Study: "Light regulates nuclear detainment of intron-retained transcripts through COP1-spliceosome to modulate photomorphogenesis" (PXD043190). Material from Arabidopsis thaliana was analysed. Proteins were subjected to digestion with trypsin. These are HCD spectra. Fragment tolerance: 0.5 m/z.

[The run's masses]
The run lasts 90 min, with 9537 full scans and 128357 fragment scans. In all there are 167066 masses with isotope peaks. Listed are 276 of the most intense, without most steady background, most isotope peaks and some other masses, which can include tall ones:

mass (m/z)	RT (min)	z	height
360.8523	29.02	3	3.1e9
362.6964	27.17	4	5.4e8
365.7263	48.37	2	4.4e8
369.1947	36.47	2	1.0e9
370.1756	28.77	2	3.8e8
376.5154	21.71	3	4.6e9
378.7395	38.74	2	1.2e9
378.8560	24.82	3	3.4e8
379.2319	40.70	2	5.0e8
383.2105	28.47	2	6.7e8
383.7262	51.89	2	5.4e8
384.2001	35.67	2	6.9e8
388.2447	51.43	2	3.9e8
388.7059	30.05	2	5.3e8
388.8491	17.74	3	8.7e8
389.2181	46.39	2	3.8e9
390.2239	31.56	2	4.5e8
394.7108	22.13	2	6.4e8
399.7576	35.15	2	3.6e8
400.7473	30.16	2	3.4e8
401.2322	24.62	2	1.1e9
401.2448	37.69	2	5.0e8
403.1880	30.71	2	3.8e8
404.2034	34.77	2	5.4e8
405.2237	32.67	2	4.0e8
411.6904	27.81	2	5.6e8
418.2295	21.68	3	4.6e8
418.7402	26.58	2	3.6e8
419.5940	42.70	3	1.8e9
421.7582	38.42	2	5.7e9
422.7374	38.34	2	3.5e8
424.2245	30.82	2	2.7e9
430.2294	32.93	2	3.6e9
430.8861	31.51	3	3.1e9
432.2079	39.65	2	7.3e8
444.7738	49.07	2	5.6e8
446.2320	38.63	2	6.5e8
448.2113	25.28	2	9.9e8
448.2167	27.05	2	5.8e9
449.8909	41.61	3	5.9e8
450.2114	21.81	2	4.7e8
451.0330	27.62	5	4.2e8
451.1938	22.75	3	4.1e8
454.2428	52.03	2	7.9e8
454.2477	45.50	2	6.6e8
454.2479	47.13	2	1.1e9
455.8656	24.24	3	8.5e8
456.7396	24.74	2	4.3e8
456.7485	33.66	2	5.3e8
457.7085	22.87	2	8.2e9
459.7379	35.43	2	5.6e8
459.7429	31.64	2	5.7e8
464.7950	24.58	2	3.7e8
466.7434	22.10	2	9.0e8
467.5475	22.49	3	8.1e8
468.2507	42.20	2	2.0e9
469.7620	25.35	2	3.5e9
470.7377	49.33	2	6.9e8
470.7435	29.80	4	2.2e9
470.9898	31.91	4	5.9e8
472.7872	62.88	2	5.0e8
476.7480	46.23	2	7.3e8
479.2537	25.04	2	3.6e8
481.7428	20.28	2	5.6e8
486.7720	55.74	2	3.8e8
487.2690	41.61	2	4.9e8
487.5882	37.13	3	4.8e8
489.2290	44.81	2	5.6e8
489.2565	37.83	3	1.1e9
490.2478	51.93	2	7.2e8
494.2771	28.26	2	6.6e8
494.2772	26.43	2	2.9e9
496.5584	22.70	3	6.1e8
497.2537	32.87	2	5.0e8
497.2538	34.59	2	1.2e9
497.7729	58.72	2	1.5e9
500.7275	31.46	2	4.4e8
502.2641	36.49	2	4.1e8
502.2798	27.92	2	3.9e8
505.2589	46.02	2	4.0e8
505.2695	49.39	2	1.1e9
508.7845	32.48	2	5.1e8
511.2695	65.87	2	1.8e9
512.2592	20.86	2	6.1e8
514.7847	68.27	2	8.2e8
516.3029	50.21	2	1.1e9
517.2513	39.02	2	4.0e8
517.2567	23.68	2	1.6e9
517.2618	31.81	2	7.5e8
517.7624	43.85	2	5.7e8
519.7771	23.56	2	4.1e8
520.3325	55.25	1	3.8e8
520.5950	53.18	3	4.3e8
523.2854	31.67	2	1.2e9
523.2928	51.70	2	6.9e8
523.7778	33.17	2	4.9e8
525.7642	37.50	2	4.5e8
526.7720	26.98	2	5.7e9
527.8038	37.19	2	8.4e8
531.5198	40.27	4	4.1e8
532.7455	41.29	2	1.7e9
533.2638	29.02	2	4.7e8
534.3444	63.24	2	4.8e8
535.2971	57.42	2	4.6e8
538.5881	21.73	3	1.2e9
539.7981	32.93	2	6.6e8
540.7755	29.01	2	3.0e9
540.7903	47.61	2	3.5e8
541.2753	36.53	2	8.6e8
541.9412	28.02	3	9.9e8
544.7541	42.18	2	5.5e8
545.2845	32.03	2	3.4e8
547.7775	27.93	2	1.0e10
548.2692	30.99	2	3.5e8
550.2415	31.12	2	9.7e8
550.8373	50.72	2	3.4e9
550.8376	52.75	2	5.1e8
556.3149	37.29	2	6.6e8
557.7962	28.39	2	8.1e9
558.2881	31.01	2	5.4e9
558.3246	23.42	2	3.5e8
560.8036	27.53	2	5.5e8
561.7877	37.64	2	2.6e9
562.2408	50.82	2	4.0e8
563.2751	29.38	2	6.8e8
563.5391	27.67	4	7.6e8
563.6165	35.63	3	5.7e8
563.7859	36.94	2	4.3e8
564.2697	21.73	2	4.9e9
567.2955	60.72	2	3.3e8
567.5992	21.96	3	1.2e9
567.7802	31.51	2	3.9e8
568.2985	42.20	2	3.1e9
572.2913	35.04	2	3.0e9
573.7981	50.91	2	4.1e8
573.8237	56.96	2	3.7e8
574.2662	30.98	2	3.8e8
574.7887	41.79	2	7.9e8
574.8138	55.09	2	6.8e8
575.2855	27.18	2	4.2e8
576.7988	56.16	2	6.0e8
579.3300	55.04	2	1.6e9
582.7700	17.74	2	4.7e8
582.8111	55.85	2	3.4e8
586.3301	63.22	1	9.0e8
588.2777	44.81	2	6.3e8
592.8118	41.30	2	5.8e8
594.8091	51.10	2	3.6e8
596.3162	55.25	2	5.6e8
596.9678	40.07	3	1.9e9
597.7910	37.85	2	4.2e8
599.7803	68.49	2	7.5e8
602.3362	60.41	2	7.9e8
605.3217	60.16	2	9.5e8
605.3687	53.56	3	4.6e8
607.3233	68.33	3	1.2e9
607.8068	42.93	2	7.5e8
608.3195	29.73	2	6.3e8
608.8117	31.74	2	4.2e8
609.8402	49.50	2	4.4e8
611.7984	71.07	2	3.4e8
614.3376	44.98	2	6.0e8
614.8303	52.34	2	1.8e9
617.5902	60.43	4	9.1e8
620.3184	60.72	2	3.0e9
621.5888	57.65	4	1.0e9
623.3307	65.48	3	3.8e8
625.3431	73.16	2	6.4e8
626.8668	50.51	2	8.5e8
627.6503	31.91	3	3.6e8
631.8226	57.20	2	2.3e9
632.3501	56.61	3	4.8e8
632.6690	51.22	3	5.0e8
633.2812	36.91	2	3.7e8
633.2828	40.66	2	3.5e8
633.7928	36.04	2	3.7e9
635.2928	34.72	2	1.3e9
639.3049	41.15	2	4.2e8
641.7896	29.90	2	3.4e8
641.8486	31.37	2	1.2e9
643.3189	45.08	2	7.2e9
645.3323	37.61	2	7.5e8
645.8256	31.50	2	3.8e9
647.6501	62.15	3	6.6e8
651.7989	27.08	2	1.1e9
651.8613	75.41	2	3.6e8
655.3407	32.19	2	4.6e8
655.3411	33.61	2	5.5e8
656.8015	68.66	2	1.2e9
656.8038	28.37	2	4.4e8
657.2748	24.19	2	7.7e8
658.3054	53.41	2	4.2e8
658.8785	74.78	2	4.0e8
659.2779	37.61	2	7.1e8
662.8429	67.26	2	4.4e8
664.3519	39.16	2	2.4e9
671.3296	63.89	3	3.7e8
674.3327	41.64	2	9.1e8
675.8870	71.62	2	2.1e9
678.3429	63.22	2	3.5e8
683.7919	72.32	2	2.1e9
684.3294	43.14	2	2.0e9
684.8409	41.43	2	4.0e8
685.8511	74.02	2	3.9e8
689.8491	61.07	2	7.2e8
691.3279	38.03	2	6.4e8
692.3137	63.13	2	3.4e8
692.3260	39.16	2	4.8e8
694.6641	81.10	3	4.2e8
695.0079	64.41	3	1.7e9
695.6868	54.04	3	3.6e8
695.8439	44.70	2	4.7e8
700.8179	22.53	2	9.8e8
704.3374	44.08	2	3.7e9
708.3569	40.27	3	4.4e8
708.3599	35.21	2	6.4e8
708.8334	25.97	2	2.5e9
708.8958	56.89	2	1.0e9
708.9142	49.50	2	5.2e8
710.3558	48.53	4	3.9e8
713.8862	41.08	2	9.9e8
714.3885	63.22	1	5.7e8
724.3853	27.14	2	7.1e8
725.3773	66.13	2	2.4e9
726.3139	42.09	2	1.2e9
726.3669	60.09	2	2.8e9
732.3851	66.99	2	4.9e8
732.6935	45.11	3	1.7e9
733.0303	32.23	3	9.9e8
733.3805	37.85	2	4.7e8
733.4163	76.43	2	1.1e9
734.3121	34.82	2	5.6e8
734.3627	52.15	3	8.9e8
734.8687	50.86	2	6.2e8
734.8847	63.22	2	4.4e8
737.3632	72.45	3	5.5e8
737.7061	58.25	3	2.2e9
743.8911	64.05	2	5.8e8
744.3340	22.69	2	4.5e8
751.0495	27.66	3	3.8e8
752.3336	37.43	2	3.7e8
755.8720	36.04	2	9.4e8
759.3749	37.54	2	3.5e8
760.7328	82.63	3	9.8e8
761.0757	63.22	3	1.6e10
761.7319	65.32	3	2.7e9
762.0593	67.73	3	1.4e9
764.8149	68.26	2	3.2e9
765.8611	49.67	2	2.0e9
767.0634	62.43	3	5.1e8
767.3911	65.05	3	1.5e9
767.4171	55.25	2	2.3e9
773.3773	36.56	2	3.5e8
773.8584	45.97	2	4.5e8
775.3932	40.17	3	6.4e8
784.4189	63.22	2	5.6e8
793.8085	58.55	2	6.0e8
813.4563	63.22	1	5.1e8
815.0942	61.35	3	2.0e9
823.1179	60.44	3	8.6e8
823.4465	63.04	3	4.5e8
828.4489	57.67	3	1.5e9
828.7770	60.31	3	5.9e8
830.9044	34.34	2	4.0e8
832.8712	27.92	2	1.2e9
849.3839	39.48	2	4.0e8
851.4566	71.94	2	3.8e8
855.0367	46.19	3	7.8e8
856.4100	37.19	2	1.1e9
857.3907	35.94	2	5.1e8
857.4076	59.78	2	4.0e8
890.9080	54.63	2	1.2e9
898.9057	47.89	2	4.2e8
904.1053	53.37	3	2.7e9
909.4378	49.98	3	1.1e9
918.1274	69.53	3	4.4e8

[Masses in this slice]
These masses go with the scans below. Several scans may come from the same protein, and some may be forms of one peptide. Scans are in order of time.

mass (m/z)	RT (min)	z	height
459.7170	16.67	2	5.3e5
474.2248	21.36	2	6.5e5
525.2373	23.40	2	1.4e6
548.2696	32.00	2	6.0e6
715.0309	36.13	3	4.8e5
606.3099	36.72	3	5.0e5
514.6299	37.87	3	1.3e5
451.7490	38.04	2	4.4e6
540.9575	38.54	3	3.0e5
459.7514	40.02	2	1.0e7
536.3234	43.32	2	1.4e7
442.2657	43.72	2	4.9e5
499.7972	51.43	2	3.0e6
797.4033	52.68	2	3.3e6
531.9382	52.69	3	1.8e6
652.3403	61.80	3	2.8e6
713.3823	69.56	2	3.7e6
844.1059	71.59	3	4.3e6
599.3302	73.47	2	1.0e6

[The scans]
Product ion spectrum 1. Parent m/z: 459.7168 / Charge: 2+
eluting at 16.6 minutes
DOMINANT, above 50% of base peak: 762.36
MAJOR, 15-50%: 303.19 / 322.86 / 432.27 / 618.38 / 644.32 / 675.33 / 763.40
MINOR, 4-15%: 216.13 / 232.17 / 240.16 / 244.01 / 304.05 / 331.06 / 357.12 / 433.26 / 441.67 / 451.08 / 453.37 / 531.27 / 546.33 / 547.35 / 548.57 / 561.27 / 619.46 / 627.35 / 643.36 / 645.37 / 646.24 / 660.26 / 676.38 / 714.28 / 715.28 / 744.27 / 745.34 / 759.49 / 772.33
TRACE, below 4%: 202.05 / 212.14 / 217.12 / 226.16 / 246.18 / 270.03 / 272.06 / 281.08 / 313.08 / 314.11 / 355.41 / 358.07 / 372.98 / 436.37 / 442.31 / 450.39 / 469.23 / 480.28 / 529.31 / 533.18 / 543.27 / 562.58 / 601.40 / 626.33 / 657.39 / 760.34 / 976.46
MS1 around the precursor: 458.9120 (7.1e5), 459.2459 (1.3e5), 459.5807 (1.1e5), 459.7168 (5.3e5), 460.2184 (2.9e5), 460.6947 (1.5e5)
Assigned peaks: 246.18 y2, 303.19 y3, 432.27 y4, 561.27 y5, 618.38 y6, 675.33 y7, 762.36 y8, 744.27 b9, 543.27 y5-H2O, 657.39 y7-H2O, 226.16 b3-H2O, 469.23 b6-H2O, 216.13 a3, 433.26 y4 isotope, 619.46 y6 isotope, 676.38 y7 isotope, 763.40 y8 isotope
Peptide candidates:
- GVSGGEEGAR [0.99]

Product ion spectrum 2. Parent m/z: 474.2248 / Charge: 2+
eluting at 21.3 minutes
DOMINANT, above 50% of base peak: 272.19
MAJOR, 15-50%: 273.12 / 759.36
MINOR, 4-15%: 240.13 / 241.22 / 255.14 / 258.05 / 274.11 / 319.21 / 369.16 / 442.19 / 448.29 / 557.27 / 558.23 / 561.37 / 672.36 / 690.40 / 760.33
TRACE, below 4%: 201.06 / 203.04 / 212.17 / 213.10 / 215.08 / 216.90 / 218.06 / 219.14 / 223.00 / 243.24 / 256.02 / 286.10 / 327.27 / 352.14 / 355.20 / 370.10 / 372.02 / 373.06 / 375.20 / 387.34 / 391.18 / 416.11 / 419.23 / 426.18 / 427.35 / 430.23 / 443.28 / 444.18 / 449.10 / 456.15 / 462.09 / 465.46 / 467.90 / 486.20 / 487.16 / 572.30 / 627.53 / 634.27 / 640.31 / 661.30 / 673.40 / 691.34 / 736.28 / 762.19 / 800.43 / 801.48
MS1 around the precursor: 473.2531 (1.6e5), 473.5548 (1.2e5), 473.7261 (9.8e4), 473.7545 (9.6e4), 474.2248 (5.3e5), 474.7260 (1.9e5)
Assigned peaks: 272.19 y2, 557.27 y5, 672.36 y6, 759.36 y7, 391.18 b4, 561.37 b6, 255.14 y2-NH3, 369.16 y3-H2O, 258.05 b3-H2O, 373.06 b4-H2O, 444.18 b5-H2O, 558.23 y5 isotope, 673.40 y6 isotope, 760.33 y7 isotope
Peptide candidates:
- STSDAVDPR [0.99]

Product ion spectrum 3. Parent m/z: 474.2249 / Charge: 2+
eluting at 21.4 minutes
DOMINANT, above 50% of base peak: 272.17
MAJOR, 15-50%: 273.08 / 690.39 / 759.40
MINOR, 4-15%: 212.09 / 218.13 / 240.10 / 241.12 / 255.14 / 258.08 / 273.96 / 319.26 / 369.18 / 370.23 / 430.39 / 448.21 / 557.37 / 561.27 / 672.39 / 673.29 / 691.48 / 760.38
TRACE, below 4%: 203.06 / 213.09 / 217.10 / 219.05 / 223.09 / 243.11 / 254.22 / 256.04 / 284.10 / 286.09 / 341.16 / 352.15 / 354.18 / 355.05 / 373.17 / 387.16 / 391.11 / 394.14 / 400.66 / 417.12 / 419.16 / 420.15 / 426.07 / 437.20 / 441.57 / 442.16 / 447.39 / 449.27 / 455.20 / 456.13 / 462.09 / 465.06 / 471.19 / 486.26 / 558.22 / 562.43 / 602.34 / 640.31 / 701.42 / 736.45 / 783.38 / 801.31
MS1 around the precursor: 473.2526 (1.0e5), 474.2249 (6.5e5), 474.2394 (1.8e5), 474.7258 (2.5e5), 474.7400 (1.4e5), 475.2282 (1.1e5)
Same precursor as scan 2 and at about the same time. Recurring here: scan 2's b4, b6, y2, y5, y6 and y7.
Assigned peaks: 272.17 y2, 387.16 y3, 486.26 y4, 557.37 y5, 672.39 y6, 759.40 y7, 391.11 b4, 561.27 b6, 254.22 y2-H2O, 255.14 y2-NH3, 369.18 y3-H2O, 258.08 b3-H2O, 373.17 b4-H2O, 558.22 y5 isotope, 562.43 b6 isotope, 673.29 y6 isotope, 760.38 y7 isotope
Peptide candidates:
- STSDAVDPR [0.99]

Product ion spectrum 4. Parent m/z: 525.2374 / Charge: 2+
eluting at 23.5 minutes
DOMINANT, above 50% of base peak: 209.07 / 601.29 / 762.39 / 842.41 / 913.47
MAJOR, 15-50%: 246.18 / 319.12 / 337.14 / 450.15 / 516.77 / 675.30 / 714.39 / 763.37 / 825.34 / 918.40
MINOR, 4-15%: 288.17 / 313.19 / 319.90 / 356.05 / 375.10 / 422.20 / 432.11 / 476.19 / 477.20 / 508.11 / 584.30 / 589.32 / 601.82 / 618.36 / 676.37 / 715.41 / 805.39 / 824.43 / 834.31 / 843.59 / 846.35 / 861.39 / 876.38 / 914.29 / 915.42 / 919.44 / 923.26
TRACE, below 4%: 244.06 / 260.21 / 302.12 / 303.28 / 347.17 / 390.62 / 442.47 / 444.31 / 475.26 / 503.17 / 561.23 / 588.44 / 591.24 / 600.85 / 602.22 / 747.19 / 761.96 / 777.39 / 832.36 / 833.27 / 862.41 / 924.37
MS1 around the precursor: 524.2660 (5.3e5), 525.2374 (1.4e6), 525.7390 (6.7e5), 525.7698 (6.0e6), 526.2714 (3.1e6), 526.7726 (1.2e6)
Against scan 1, this peptide measures about 131.04 Da heavier. The peaks in common include that scan's y2, y5, y7 and y8.
Assigned peaks: 246.18 y2, 561.23 y5, 675.30 y7, 762.39 y8, 861.39 y9, 918.40 y10, 288.17 b3, 375.10 b4, 601.29 y6-NH3, 422.20 y9-H2O^2, 260.21 a3, 347.17 a4, 676.37 y7 isotope, 763.37 y8 isotope, 862.41 y9 isotope, 919.44 y10 isotope
Peptide candidates:
- MGVSGGEEGAR [0.99]

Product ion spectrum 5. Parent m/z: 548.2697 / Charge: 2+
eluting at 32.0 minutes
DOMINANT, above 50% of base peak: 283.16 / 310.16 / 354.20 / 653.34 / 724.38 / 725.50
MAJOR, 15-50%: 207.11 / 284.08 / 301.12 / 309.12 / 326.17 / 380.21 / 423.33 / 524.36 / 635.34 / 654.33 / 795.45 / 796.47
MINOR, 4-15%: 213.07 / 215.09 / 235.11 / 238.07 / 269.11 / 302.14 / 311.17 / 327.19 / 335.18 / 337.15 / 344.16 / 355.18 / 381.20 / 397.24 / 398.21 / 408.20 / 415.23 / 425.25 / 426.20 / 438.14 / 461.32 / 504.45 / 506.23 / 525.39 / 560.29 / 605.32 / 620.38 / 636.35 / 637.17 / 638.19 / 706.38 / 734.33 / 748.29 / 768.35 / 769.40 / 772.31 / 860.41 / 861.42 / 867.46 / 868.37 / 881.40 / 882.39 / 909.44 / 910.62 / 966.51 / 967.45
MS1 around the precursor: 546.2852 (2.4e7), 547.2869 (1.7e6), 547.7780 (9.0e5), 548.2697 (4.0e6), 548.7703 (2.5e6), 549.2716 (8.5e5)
Assigned peaks: 310.16 y2, 423.33 y3, 524.36 y4, 653.34 y5, 724.38 y6, 795.45 y7, 909.44 y8, 966.51 y9, 301.12 b3, 506.23 y4-H2O, 635.34 y5-H2O, 706.38 y6-H2O, 283.16 b3-H2O, 354.20 b4-H2O, 425.25 b5-H2O, 768.35 b8-H2O, 344.16 a4, 415.23 a5, 525.39 y4 isotope, 654.33 y5 isotope, 725.50 y6 isotope, 796.47 y7 isotope, 967.45 y9 isotope
Peptide candidates:
- EGNAAETLYK [0.99]

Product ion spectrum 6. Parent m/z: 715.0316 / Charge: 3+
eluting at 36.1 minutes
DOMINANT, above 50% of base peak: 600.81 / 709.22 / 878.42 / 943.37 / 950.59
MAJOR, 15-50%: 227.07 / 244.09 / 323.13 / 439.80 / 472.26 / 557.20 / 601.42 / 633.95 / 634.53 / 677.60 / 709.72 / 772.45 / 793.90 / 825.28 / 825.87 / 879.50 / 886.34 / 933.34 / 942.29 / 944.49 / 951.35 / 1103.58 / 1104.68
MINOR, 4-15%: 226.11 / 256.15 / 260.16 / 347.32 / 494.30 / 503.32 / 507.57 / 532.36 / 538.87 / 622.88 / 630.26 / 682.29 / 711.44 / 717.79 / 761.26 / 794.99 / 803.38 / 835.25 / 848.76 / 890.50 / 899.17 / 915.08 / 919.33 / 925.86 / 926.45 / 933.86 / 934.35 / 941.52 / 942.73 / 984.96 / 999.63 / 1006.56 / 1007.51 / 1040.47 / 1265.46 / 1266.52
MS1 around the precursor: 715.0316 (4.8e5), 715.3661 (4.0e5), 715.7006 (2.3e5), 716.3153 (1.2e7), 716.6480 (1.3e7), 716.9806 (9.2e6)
Assigned peaks: 260.16 y2, 347.32 y3, 494.30 y4, 878.42 y8, 439.80 y8^2, 1006.56 y9, 1103.58 y10, 600.81 y11^2, 793.90 y15^2, 950.59 y18^2, 244.09 b2, 557.20 b5, 772.45 b7, 886.34 b8, 943.37 b9, 472.26 b9^2, 1040.47 b10, 1265.46 b12, 682.29 b13^2, 717.79 b14^2, 507.57 b15^3, 825.87 b16^2, 899.17 b17^2, 942.73 b18^2, 941.52 y18-H2O^2, 226.11 b2-H2O, 227.07 b2-NH3, 926.45 b9-NH3, 933.34 b18-H2O^2, 323.13 b3-H2O or b6^2, 709.22 precursor-H2O^3, 879.50 y8 isotope, 944.49 b9 isotope, 1007.51 y9 isotope, 1104.68 y10 isotope, 1266.52 b12 isotope
Peptide candidates:
- SRPTDSQNGPPKPASEFSIK [0.99]

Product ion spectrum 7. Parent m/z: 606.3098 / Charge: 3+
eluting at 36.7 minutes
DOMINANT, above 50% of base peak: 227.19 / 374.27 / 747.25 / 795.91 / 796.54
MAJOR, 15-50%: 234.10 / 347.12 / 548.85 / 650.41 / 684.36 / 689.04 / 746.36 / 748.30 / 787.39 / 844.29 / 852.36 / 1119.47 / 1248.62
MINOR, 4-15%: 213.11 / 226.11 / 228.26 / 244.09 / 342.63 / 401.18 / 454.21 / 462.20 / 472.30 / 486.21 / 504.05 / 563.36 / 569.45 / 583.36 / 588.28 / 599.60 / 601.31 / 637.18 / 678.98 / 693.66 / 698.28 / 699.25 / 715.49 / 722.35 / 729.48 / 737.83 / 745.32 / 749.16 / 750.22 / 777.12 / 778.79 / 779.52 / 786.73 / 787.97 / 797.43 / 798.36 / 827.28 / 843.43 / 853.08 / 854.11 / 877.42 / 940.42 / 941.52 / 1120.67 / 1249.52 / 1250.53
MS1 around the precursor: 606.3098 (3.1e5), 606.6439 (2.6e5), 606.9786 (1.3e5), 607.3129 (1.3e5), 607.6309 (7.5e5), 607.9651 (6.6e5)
Assigned peaks: 234.10 y2, 347.12 y3, 462.20 y4, 563.36 y5, 650.41 y6, 747.25 y7, 374.27 y7^2, 1119.47 y10, 1248.62 y11, 689.04 y12^2, 746.36 y13^2, 795.91 y14^2, 852.36 y15^2, 227.19 b2, 569.45 b5, 698.28 b6, 941.52 b8, 843.43 y15-H2O^2, 748.30 y7 isotope, 1120.67 y10 isotope, 1249.52 y11 isotope
Peptide candidates:
- ILVDKEENEPSTDLSK [0.99]

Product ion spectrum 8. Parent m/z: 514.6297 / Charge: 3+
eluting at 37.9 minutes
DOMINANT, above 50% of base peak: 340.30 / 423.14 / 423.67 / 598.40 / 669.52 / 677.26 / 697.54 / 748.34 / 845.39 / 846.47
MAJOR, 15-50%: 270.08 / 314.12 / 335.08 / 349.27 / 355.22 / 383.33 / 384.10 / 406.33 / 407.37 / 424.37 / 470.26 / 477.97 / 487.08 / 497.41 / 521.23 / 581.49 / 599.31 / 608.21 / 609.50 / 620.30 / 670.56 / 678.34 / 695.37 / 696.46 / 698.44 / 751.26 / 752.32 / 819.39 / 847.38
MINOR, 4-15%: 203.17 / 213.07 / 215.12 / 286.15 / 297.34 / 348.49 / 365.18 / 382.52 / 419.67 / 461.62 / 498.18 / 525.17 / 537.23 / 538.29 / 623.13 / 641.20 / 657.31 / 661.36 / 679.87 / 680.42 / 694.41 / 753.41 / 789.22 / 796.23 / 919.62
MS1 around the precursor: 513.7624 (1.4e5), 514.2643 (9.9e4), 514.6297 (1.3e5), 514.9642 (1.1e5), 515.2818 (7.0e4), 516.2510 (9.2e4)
Assigned peaks: 406.33 y4, 521.23 y5, 620.30 y6, 677.26 y7, 748.34 y8, 845.39 y9, 423.14 y9^2, 537.23 y11^2, 470.26 b4, 598.40 b5, 697.54 b6, 349.27 b6^2, 641.20 b13^2, 680.42 b6-NH3, 599.31 b5 isotope, 678.34 y7 isotope, 698.44 b6 isotope, 846.47 y9 isotope
Peptide candidates:
- RISLKVPAGVDSGSR [0.99]

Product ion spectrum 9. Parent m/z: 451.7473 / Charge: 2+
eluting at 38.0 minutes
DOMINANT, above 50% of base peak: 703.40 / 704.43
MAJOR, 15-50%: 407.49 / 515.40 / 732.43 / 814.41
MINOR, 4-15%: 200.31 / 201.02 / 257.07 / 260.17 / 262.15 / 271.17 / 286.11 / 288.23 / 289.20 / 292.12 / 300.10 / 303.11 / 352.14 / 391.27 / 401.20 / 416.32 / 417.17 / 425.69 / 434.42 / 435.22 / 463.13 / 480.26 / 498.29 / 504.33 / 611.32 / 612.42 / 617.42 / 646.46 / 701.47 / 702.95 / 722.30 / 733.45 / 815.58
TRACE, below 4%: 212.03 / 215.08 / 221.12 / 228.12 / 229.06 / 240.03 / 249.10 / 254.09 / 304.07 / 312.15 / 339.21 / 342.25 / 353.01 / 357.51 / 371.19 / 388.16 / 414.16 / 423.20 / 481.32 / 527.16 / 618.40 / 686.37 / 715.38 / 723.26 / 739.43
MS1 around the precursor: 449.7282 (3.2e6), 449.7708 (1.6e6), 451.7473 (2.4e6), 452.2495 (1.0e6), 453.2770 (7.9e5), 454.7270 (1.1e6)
Assigned peaks: 288.23 y2, 401.20 y3, 515.40 y4, 646.46 y5, 703.40 y6, 352.14 y6^2, 257.07 b3, 388.16 b4, 271.17 y2-NH3, 498.29 y4-NH3, 686.37 y6-NH3, 814.41 y7-NH3, 240.03 b3-NH3, 371.19 b4-NH3, 704.43 y6 isotope, 815.58 y7-NH3 isotope
Peptide candidates:
- AQGMNLLR [0.50]
- AQGMNLIR [0.50]
Mass alone cannot separate the I and L versions.

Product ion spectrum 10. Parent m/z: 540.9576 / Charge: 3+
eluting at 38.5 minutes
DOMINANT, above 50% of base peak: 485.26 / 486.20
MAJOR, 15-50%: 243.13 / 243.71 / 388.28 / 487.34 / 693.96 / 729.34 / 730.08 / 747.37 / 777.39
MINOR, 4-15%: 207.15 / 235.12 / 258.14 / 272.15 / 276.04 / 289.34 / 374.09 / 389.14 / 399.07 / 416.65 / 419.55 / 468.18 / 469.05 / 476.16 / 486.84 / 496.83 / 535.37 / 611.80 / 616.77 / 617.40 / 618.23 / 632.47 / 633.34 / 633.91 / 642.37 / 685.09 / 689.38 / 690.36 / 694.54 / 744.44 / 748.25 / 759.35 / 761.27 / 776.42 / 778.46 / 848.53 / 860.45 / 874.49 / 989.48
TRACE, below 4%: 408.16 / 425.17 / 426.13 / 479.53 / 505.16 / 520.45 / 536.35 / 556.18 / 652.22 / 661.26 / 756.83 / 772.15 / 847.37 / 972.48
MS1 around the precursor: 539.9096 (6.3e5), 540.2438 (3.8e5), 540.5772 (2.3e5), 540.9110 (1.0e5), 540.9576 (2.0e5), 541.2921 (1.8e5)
Assigned peaks: 276.04 y2, 632.47 y5, 761.27 y6, 874.49 y7, 693.96 y11^2, 235.12 b2, 747.37 b6, 860.45 b7, 989.48 b8, 616.77 b10^2, 258.14 y2-H2O, 207.15 a2, 748.25 b6 isotope
Peptide candidates:
- YAIRENIEKDIEK [0.99]

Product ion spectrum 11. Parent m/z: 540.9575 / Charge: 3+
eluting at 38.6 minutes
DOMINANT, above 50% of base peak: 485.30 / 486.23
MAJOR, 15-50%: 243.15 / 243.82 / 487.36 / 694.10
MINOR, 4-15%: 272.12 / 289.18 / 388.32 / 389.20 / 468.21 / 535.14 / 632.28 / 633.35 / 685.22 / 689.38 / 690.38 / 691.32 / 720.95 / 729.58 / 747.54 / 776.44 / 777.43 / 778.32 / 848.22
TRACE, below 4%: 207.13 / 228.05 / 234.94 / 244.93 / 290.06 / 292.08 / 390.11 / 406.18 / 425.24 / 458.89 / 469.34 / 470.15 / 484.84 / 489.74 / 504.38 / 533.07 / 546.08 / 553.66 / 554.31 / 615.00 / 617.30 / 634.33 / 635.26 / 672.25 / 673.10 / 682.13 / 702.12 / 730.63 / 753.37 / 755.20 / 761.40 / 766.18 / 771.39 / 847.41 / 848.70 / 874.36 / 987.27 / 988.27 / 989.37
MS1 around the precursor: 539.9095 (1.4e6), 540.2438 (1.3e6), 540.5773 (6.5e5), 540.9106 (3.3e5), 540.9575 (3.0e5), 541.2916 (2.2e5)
The same precursor as scan 10 and at about the same time. Recurring here: scan 10's y5, y6, y7 and y11^2.
Assigned peaks: 632.28 y5, 761.40 y6, 874.36 y7, 694.10 y11^2, 729.58 y12^2, 207.13 a2, 243.82 b4-H2O^2 or y4-H2O^2
Peptide candidates:
- YAIRENIEKDIEK [0.99]

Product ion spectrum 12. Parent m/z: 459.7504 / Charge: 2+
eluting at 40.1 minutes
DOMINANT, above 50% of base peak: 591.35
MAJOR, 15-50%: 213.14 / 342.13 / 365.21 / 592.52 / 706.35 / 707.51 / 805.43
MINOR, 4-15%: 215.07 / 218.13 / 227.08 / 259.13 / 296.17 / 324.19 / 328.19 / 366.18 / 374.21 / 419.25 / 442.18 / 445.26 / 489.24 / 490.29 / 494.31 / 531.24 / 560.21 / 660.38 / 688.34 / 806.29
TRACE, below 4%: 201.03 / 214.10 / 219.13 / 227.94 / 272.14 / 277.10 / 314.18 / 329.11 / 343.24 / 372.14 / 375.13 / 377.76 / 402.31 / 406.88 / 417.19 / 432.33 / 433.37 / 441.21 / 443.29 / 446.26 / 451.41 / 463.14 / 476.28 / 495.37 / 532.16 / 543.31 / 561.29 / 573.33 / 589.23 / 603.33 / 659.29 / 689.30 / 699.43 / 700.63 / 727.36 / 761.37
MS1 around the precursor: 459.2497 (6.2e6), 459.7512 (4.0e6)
Assigned peaks: 218.13 y2, 365.21 y3, 494.31 y4, 591.35 y5, 706.35 y6, 805.43 y7, 213.14 b2, 328.19 b3, 476.28 y4-H2O, 573.33 y5-H2O, 688.34 y6-H2O, 366.18 y3 isotope, 495.37 y4 isotope, 592.52 y5 isotope, 707.51 y6 isotope, 806.29 y7 isotope
Peptide candidates:
- LVDPEFAK [0.99]

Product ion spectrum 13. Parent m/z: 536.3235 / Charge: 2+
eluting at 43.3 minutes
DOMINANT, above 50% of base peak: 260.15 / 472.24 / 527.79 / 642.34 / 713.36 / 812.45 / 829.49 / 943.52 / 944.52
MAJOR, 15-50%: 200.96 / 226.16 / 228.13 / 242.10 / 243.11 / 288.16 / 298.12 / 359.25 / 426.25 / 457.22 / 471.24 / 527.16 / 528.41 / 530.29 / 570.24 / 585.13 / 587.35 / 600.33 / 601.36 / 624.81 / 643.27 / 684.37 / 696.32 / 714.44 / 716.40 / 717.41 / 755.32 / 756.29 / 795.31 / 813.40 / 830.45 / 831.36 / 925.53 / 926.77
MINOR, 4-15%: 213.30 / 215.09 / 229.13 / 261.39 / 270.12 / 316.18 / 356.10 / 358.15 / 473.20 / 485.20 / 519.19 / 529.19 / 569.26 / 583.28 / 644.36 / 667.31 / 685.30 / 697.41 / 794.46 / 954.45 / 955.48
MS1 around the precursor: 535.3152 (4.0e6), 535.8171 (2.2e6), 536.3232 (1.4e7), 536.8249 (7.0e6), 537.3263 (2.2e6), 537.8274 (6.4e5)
Assigned peaks: 260.15 y2, 359.25 y3, 472.24 y4, 587.35 y5, 716.40 y6, 829.49 y7, 943.52 y8, 243.11 b2, 356.10 b3, 485.20 b4, 600.33 b5, 713.36 b6, 812.45 b7, 925.53 b8, 226.16 b2-NH3, 583.28 b5-NH3, 696.32 b6-NH3, 794.46 b7-H2O, 215.09 a2, 527.16 precursor-H2O^2, 473.20 y4 isotope, 714.44 b6 isotope, 717.41 y6 isotope, 813.40 b7 isotope, 830.45 y7 isotope, 944.52 y8 isotope
Peptide candidates:
- KNIEDIVLK [0.99]

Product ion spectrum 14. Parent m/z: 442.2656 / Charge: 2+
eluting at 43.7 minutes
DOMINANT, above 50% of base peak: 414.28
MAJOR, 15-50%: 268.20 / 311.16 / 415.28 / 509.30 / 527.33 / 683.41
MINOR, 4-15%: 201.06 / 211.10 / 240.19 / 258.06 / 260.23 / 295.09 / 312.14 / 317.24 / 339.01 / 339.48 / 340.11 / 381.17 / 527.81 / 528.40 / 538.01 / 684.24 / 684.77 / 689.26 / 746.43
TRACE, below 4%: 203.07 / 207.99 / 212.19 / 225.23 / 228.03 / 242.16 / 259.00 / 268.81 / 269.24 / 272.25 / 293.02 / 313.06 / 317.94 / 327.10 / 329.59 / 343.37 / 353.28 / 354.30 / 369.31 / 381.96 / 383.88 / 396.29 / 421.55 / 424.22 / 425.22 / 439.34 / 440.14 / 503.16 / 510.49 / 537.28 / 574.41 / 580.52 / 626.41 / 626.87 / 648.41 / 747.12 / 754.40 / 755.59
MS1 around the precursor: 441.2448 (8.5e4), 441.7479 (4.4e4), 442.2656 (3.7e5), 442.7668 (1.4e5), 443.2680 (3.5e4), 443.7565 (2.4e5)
Assigned peaks: 260.23 y2, 317.24 y3, 414.28 y4, 527.33 y5, 626.41 y6, 683.41 y7, 754.40 y8, 201.06 b2, 258.06 b3, 242.16 y2-H2O, 509.30 y5-H2O, 415.28 y4 isotope, 510.49 y5-H2O isotope, 684.24 y7 isotope
Peptide candidates:
- EAGVLPGIK [0.99]

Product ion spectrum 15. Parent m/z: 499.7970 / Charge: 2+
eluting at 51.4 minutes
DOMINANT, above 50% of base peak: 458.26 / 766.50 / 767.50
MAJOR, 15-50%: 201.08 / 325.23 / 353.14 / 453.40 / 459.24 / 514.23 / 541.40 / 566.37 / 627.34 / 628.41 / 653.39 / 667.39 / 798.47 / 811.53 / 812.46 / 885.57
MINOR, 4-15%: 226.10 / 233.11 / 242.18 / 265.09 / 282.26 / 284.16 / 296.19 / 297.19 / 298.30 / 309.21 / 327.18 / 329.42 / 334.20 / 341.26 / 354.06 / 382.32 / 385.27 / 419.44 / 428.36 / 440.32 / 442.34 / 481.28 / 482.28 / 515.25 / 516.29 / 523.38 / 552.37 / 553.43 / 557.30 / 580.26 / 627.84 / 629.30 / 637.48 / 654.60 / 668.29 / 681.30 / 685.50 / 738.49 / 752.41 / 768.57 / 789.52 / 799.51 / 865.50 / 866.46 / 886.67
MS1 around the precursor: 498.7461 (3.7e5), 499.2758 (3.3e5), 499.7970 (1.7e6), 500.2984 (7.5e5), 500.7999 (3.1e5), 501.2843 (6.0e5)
Assigned peaks: 233.11 y2, 458.26 y5, 557.30 y6, 685.50 y7, 798.47 y8, 885.57 y9, 201.08 b2, 442.34 b4, 541.40 b5, 766.50 b8, 865.50 b9, 667.39 y7-H2O, 296.19 b3-H2O, 523.38 b5-H2O, 459.24 y5 isotope, 668.29 y7-H2O isotope, 767.50 b8 isotope, 799.51 y8 isotope, 886.67 y9 isotope
Peptide candidates:
- ISLKVPAGVD [0.99]

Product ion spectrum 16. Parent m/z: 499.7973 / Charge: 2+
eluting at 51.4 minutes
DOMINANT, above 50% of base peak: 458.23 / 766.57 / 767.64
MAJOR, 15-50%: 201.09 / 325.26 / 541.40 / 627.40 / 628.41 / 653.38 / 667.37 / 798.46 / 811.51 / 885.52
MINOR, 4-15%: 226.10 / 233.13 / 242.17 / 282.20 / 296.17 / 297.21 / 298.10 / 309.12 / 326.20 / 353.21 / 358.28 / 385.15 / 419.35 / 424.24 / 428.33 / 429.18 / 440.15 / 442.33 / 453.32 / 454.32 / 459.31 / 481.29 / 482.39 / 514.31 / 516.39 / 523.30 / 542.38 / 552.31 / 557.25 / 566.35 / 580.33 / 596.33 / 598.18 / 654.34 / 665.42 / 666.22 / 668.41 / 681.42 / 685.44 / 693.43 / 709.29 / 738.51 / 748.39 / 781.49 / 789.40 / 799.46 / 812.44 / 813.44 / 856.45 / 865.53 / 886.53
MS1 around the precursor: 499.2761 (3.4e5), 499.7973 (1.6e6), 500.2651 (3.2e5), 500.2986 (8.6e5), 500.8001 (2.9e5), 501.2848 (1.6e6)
The same precursor as scan 15 and at about the same time. The peaks in common include scan 15's b8, b9, y2, y5, y6, y7, y8 and y9.
Assigned peaks: 233.13 y2, 458.23 y5, 557.25 y6, 685.44 y7, 798.46 y8, 885.52 y9, 201.09 b2, 442.33 b4, 541.40 b5, 766.57 b8, 865.53 b9, 440.15 y5-H2O, 667.37 y7-H2O, 781.49 y8-NH3, 296.17 b3-H2O, 424.24 b4-H2O, 523.30 b5-H2O, 738.51 a8, 459.31 y5 isotope, 542.38 b5 isotope, 767.64 b8 isotope, 799.46 y8 isotope, 886.53 y9 isotope
Peptide candidates:
- ISLKVPAGVD [0.99]

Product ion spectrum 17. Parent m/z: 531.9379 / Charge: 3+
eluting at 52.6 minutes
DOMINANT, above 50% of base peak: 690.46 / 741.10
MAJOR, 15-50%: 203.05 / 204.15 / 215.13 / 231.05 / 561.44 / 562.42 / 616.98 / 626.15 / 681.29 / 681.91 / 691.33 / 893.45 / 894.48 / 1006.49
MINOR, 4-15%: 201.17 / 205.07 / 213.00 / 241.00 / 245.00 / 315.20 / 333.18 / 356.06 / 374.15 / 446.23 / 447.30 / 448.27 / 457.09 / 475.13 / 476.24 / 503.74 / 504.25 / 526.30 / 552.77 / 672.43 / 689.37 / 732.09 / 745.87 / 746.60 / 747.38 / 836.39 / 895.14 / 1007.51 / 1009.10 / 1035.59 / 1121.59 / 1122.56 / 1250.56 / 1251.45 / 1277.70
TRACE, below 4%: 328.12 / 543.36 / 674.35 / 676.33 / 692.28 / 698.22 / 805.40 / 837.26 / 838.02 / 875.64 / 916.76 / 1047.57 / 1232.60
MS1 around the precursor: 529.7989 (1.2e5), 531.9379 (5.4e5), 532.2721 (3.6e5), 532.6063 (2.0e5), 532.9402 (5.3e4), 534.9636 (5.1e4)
Assigned peaks: 204.15 y2, 333.18 y3, 446.23 y4, 689.37 y6, 836.39 y7, 893.45 y8, 1006.49 y9, 503.74 y9^2, 1121.59 y10, 561.44 y10^2, 1250.56 y11, 626.15 y11^2, 690.46 y12^2, 741.10 y13^2, 215.13 b2, 315.20 y3-H2O, 543.36 y5-H2O, 672.43 y6-NH3, 1232.60 y11-H2O, 616.98 y11-H2O^2, 681.29 y12-H2O^2, 732.09 y13-H2O^2, 837.26 y7 isotope, 894.48 y8 isotope, 1007.51 y9 isotope, 1122.56 y10 isotope, 1251.45 y11 isotope
Peptide candidates:
- LTEEDLGFKDLEGK [0.99]

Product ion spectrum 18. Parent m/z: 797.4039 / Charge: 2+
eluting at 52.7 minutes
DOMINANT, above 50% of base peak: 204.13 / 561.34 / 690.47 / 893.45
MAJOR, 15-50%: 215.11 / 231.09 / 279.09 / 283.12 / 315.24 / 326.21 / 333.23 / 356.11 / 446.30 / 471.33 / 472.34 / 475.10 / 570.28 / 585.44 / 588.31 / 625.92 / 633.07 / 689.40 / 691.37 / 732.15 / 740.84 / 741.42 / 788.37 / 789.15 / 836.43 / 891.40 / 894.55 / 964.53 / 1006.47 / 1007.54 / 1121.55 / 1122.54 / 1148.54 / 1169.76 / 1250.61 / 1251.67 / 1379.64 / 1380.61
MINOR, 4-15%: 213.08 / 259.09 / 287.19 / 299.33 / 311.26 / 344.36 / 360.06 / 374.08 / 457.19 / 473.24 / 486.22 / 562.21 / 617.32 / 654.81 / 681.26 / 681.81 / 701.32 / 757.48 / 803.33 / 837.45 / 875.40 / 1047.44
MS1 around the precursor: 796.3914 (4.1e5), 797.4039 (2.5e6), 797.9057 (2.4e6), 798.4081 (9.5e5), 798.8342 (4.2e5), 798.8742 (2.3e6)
The same neutral mass as scan 17, in a different charge state and at about the same time. The peaks in common include that scan's y7, y8, y9, y10, y11, y11^2, y12^2 and y13^2.
Assigned peaks: 204.13 y2, 333.23 y3, 446.30 y4, 561.34 y5, 689.40 y6, 836.43 y7, 893.45 y8, 1006.47 y9, 1121.55 y10, 1250.61 y11, 625.92 y11^2, 1379.64 y12, 690.47 y12^2, 740.84 y13^2, 215.11 b2, 473.24 b4, 588.31 b5, 701.32 b6, 1148.54 b10, 315.24 y3-H2O, 875.40 y8-H2O, 326.21 b3-H2O, 570.28 b5-H2O, 788.37 precursor-H2O^2, 562.21 y5 isotope, 837.45 y7 isotope, 894.55 y8 isotope, 1007.54 y9 isotope, 1122.54 y10 isotope, 1251.67 y11 isotope, 1380.61 y12 isotope
Peptide candidates:
- LTEEDLGFKDLEGK [0.99]

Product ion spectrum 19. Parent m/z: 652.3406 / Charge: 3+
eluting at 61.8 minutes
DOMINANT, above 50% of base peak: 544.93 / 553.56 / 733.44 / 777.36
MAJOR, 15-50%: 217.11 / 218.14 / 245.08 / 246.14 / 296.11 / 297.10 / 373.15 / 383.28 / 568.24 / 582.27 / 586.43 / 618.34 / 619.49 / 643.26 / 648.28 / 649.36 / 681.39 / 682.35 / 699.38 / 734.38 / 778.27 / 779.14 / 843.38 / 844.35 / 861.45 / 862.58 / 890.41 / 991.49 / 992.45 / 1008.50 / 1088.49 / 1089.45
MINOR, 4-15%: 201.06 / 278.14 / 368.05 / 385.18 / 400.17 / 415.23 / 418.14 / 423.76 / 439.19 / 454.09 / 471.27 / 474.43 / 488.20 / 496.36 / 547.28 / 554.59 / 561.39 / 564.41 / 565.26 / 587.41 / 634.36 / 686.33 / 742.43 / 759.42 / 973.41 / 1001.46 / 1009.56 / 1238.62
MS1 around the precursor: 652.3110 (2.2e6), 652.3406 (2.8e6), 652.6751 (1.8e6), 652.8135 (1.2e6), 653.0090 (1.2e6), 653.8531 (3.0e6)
Assigned peaks: 246.14 y2, 561.39 y5, 648.28 y6, 777.36 y7, 890.41 y8, 991.49 y9, 496.36 y9^2, 1088.49 y10, 544.93 y10^2, 843.38 y16^2, 400.17 b4, 699.38 b7, 1238.62 y12-H2O, 582.27 b6-H2O, 681.39 b7-H2O, 649.36 y6 isotope, 778.27 y7 isotope, 992.45 y9 isotope, 1089.45 y10 isotope
Peptide candidates:
- QAAELSVPAPTIESSLDAR [0.99]

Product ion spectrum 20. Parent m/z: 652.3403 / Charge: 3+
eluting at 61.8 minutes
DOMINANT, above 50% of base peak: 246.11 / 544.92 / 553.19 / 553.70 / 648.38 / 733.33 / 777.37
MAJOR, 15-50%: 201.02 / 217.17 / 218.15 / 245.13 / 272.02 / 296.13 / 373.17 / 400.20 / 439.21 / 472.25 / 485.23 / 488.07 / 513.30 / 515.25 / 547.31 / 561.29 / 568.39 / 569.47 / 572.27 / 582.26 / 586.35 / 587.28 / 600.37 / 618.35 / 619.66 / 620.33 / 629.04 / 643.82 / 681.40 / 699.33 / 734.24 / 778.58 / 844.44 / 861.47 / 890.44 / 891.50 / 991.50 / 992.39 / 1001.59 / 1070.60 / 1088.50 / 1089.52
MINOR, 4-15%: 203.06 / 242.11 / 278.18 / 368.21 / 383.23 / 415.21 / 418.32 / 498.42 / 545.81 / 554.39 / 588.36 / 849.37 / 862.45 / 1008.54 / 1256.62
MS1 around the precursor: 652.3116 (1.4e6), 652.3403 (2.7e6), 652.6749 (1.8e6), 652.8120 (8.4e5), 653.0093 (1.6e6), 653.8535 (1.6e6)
The same precursor as scan 19 and at about the same time. The peaks in common include that scan's y2, y5, y6, y7, y8, y9, y10 and y10^2.
Assigned peaks: 246.11 y2, 561.29 y5, 648.38 y6, 777.37 y7, 890.44 y8, 991.50 y9, 1088.50 y10, 544.92 y10^2, 1256.62 y12, 629.04 y12^2, 400.20 b4, 513.30 b5, 600.37 b6, 699.33 b7, 383.23 b4-NH3, 582.26 b6-H2O, 681.40 b7-H2O, 485.23 a5, 891.50 y8 isotope, 992.39 y9 isotope, 1089.52 y10 isotope
Peptide candidates:
- QAAELSVPAPTIESSLDAR [0.99]

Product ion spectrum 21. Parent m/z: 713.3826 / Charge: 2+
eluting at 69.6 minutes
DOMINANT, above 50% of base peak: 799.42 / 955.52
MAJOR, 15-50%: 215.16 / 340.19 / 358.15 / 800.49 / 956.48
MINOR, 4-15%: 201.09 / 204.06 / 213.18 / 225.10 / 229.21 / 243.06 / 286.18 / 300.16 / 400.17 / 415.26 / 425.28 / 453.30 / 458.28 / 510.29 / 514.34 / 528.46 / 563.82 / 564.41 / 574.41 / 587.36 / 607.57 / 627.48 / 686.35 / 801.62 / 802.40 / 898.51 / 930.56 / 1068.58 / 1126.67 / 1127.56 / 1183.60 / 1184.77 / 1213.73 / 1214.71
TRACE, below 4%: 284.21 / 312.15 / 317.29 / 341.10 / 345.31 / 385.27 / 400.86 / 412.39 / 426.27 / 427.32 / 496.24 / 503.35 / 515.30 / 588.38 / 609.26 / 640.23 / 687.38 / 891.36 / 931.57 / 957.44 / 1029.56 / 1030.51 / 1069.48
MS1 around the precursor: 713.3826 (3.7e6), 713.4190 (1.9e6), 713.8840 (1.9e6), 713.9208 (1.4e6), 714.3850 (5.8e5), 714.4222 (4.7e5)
Assigned peaks: 345.31 y3, 458.28 y4, 587.36 y5, 799.42 y7, 400.17 y7^2, 898.51 y8, 955.52 y9, 1068.58 y10, 1183.60 y11, 243.06 b2, 358.15 b3, 225.10 b2-H2O, 340.19 b3-H2O, 453.30 b4-H2O, 510.29 b5-H2O, 609.26 b6-H2O, 215.16 a2, 588.38 y5 isotope, 800.49 y7 isotope, 956.48 y9 isotope, 1069.48 y10 isotope, 1184.77 y11 isotope
Peptide candidates:
- EIDIGVPDEIGRL [0.99]

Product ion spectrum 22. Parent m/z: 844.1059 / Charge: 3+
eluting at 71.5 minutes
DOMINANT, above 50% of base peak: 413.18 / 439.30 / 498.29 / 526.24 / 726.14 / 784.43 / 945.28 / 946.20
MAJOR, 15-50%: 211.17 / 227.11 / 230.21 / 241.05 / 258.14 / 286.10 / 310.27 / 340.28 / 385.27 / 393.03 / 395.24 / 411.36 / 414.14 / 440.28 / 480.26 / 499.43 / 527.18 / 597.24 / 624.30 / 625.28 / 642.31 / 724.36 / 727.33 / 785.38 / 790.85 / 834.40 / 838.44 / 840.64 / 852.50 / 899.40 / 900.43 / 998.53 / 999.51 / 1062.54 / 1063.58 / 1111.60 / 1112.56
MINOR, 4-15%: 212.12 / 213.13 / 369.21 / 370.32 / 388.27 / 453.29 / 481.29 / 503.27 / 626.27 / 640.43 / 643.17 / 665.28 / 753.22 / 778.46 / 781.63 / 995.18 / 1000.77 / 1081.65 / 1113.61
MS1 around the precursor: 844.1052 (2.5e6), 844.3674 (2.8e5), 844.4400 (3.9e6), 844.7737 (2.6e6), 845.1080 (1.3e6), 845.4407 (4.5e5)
Assigned peaks: 785.38 y7, 900.43 y8, 999.51 y9, 1112.56 y10, 790.85 y14^2, 840.64 y15^2, 995.18 y18^2, 258.14 b2, 230.21 a2, 624.30 b6-NH3 or y5-NH3, 945.28 y17^2 or b18^2, 1062.54 b10-NH3 or b20-H2O^2, 838.44 precursor-H2O^3, 1113.61 y10 isotope
Peptide candidates:
- QENGLVPIVEPEILVDGSHDIEK [0.90]

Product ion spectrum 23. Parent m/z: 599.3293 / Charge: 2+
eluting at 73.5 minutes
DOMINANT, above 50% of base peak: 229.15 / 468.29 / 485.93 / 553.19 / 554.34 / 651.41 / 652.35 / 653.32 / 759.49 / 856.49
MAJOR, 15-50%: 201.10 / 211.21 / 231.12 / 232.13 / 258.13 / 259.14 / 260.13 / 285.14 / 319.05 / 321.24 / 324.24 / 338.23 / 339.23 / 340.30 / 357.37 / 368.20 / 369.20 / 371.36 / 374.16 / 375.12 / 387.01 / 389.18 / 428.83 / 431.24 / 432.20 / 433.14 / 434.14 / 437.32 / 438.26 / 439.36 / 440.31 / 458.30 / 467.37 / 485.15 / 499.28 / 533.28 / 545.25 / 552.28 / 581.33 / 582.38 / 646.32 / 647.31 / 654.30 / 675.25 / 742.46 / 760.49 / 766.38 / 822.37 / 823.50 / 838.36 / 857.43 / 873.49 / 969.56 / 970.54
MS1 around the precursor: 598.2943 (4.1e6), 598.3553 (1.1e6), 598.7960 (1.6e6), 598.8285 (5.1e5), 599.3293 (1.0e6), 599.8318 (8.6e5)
Assigned peaks: 319.05 y2, 434.14 y3, 533.28 y4, 646.32 y5, 759.49 y6, 856.49 y7, 428.83 y7^2, 969.56 y8, 229.15 b2, 552.28 b5, 324.24 b3-H2O, 201.10 a2, 760.49 y6 isotope, 857.43 y7 isotope
Peptide candidates:
- LDIPILVDHY [0.99]

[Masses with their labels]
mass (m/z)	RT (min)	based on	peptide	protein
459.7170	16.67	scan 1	GVSGGEEGAR	PGD2 (or a close relative)
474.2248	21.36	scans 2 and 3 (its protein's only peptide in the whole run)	STSDAVDPR	SMEK1 (rests on one peptide)
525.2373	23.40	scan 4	MGVSGGEEGAR	PGD2 (or a close relative)
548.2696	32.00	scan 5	EGNAAETLYK	PATL6
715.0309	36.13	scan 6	SRPTDSQNGPPKPASEFSIK	PATL6
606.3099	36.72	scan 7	ILVDKEENEPSTDLSK	UBC23
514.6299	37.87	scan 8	RISLKVPAGVDSGSR	DJA6
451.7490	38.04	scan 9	AQGMNLLR (I or L uncertain)	PGD2 (or a close relative)
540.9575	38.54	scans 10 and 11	YAIRENIEKDIEK	CDC48A (or a close relative)
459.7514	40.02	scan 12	LVDPEFAK	PGD2
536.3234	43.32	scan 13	KNIEDIVLK	PGD2
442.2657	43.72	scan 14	EAGVLPGIK	FBA4
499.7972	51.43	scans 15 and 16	ISLKVPAGVD	DJA6
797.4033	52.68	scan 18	LTEEDLGFKDLEGK	PATL6
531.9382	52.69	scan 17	LTEEDLGFKDLEGK	PATL6
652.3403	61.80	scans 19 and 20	QAAELSVPAPTIESSLDAR	PGD2
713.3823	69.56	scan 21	EIDIGVPDEIGRL	CDC48A (or a close relative)
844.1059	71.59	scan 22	QENGLVPIVEPEILVDGSHDIEK	FBA4
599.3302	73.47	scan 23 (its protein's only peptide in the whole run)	LDIPILVDHY	At1g22430 (or a close relative) (rests on one peptide)

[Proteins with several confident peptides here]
- Scans 1, 4, 9, 12, 13, 19 and 20: 6 peptides of 6-phosphogluconate dehydrogenase, decarboxylating 2 (PGD2, Q9FWA3). These scans cover residues 130-140, 155-163, 275-293, 345-352 and 399-406 of its 486 residues. 3 of the peptides could also come from a close relative.
- Scans 5, 6, 17 and 18: 3 peptides of Patellin-6 (PATL6, Q9SCU1). These scans cover residues 118-131, 266-275 and 290-309 of its 409 residues.
- Scans 8, 15 and 16: 2 peptides of Chaperone protein dnaJ A6, chloroplastic (DJA6, Q9SJZ7). These scans cover residues 294-308 of its 442 residues.
- Scans 10, 11 and 21: 2 peptides of Cell division control protein 48 homolog A (CDC48A, P54609). These scans cover residues 369-381 and 701-713 of its 809 residues. Each could also come from a close relative.
- Scans 14 and 22: 2 peptides of Fructose-bisphosphate aldolase 4, cytosolic (FBA4, F4KGQ0). These scans cover residues 129-137 and 208-230 of its 393 residues.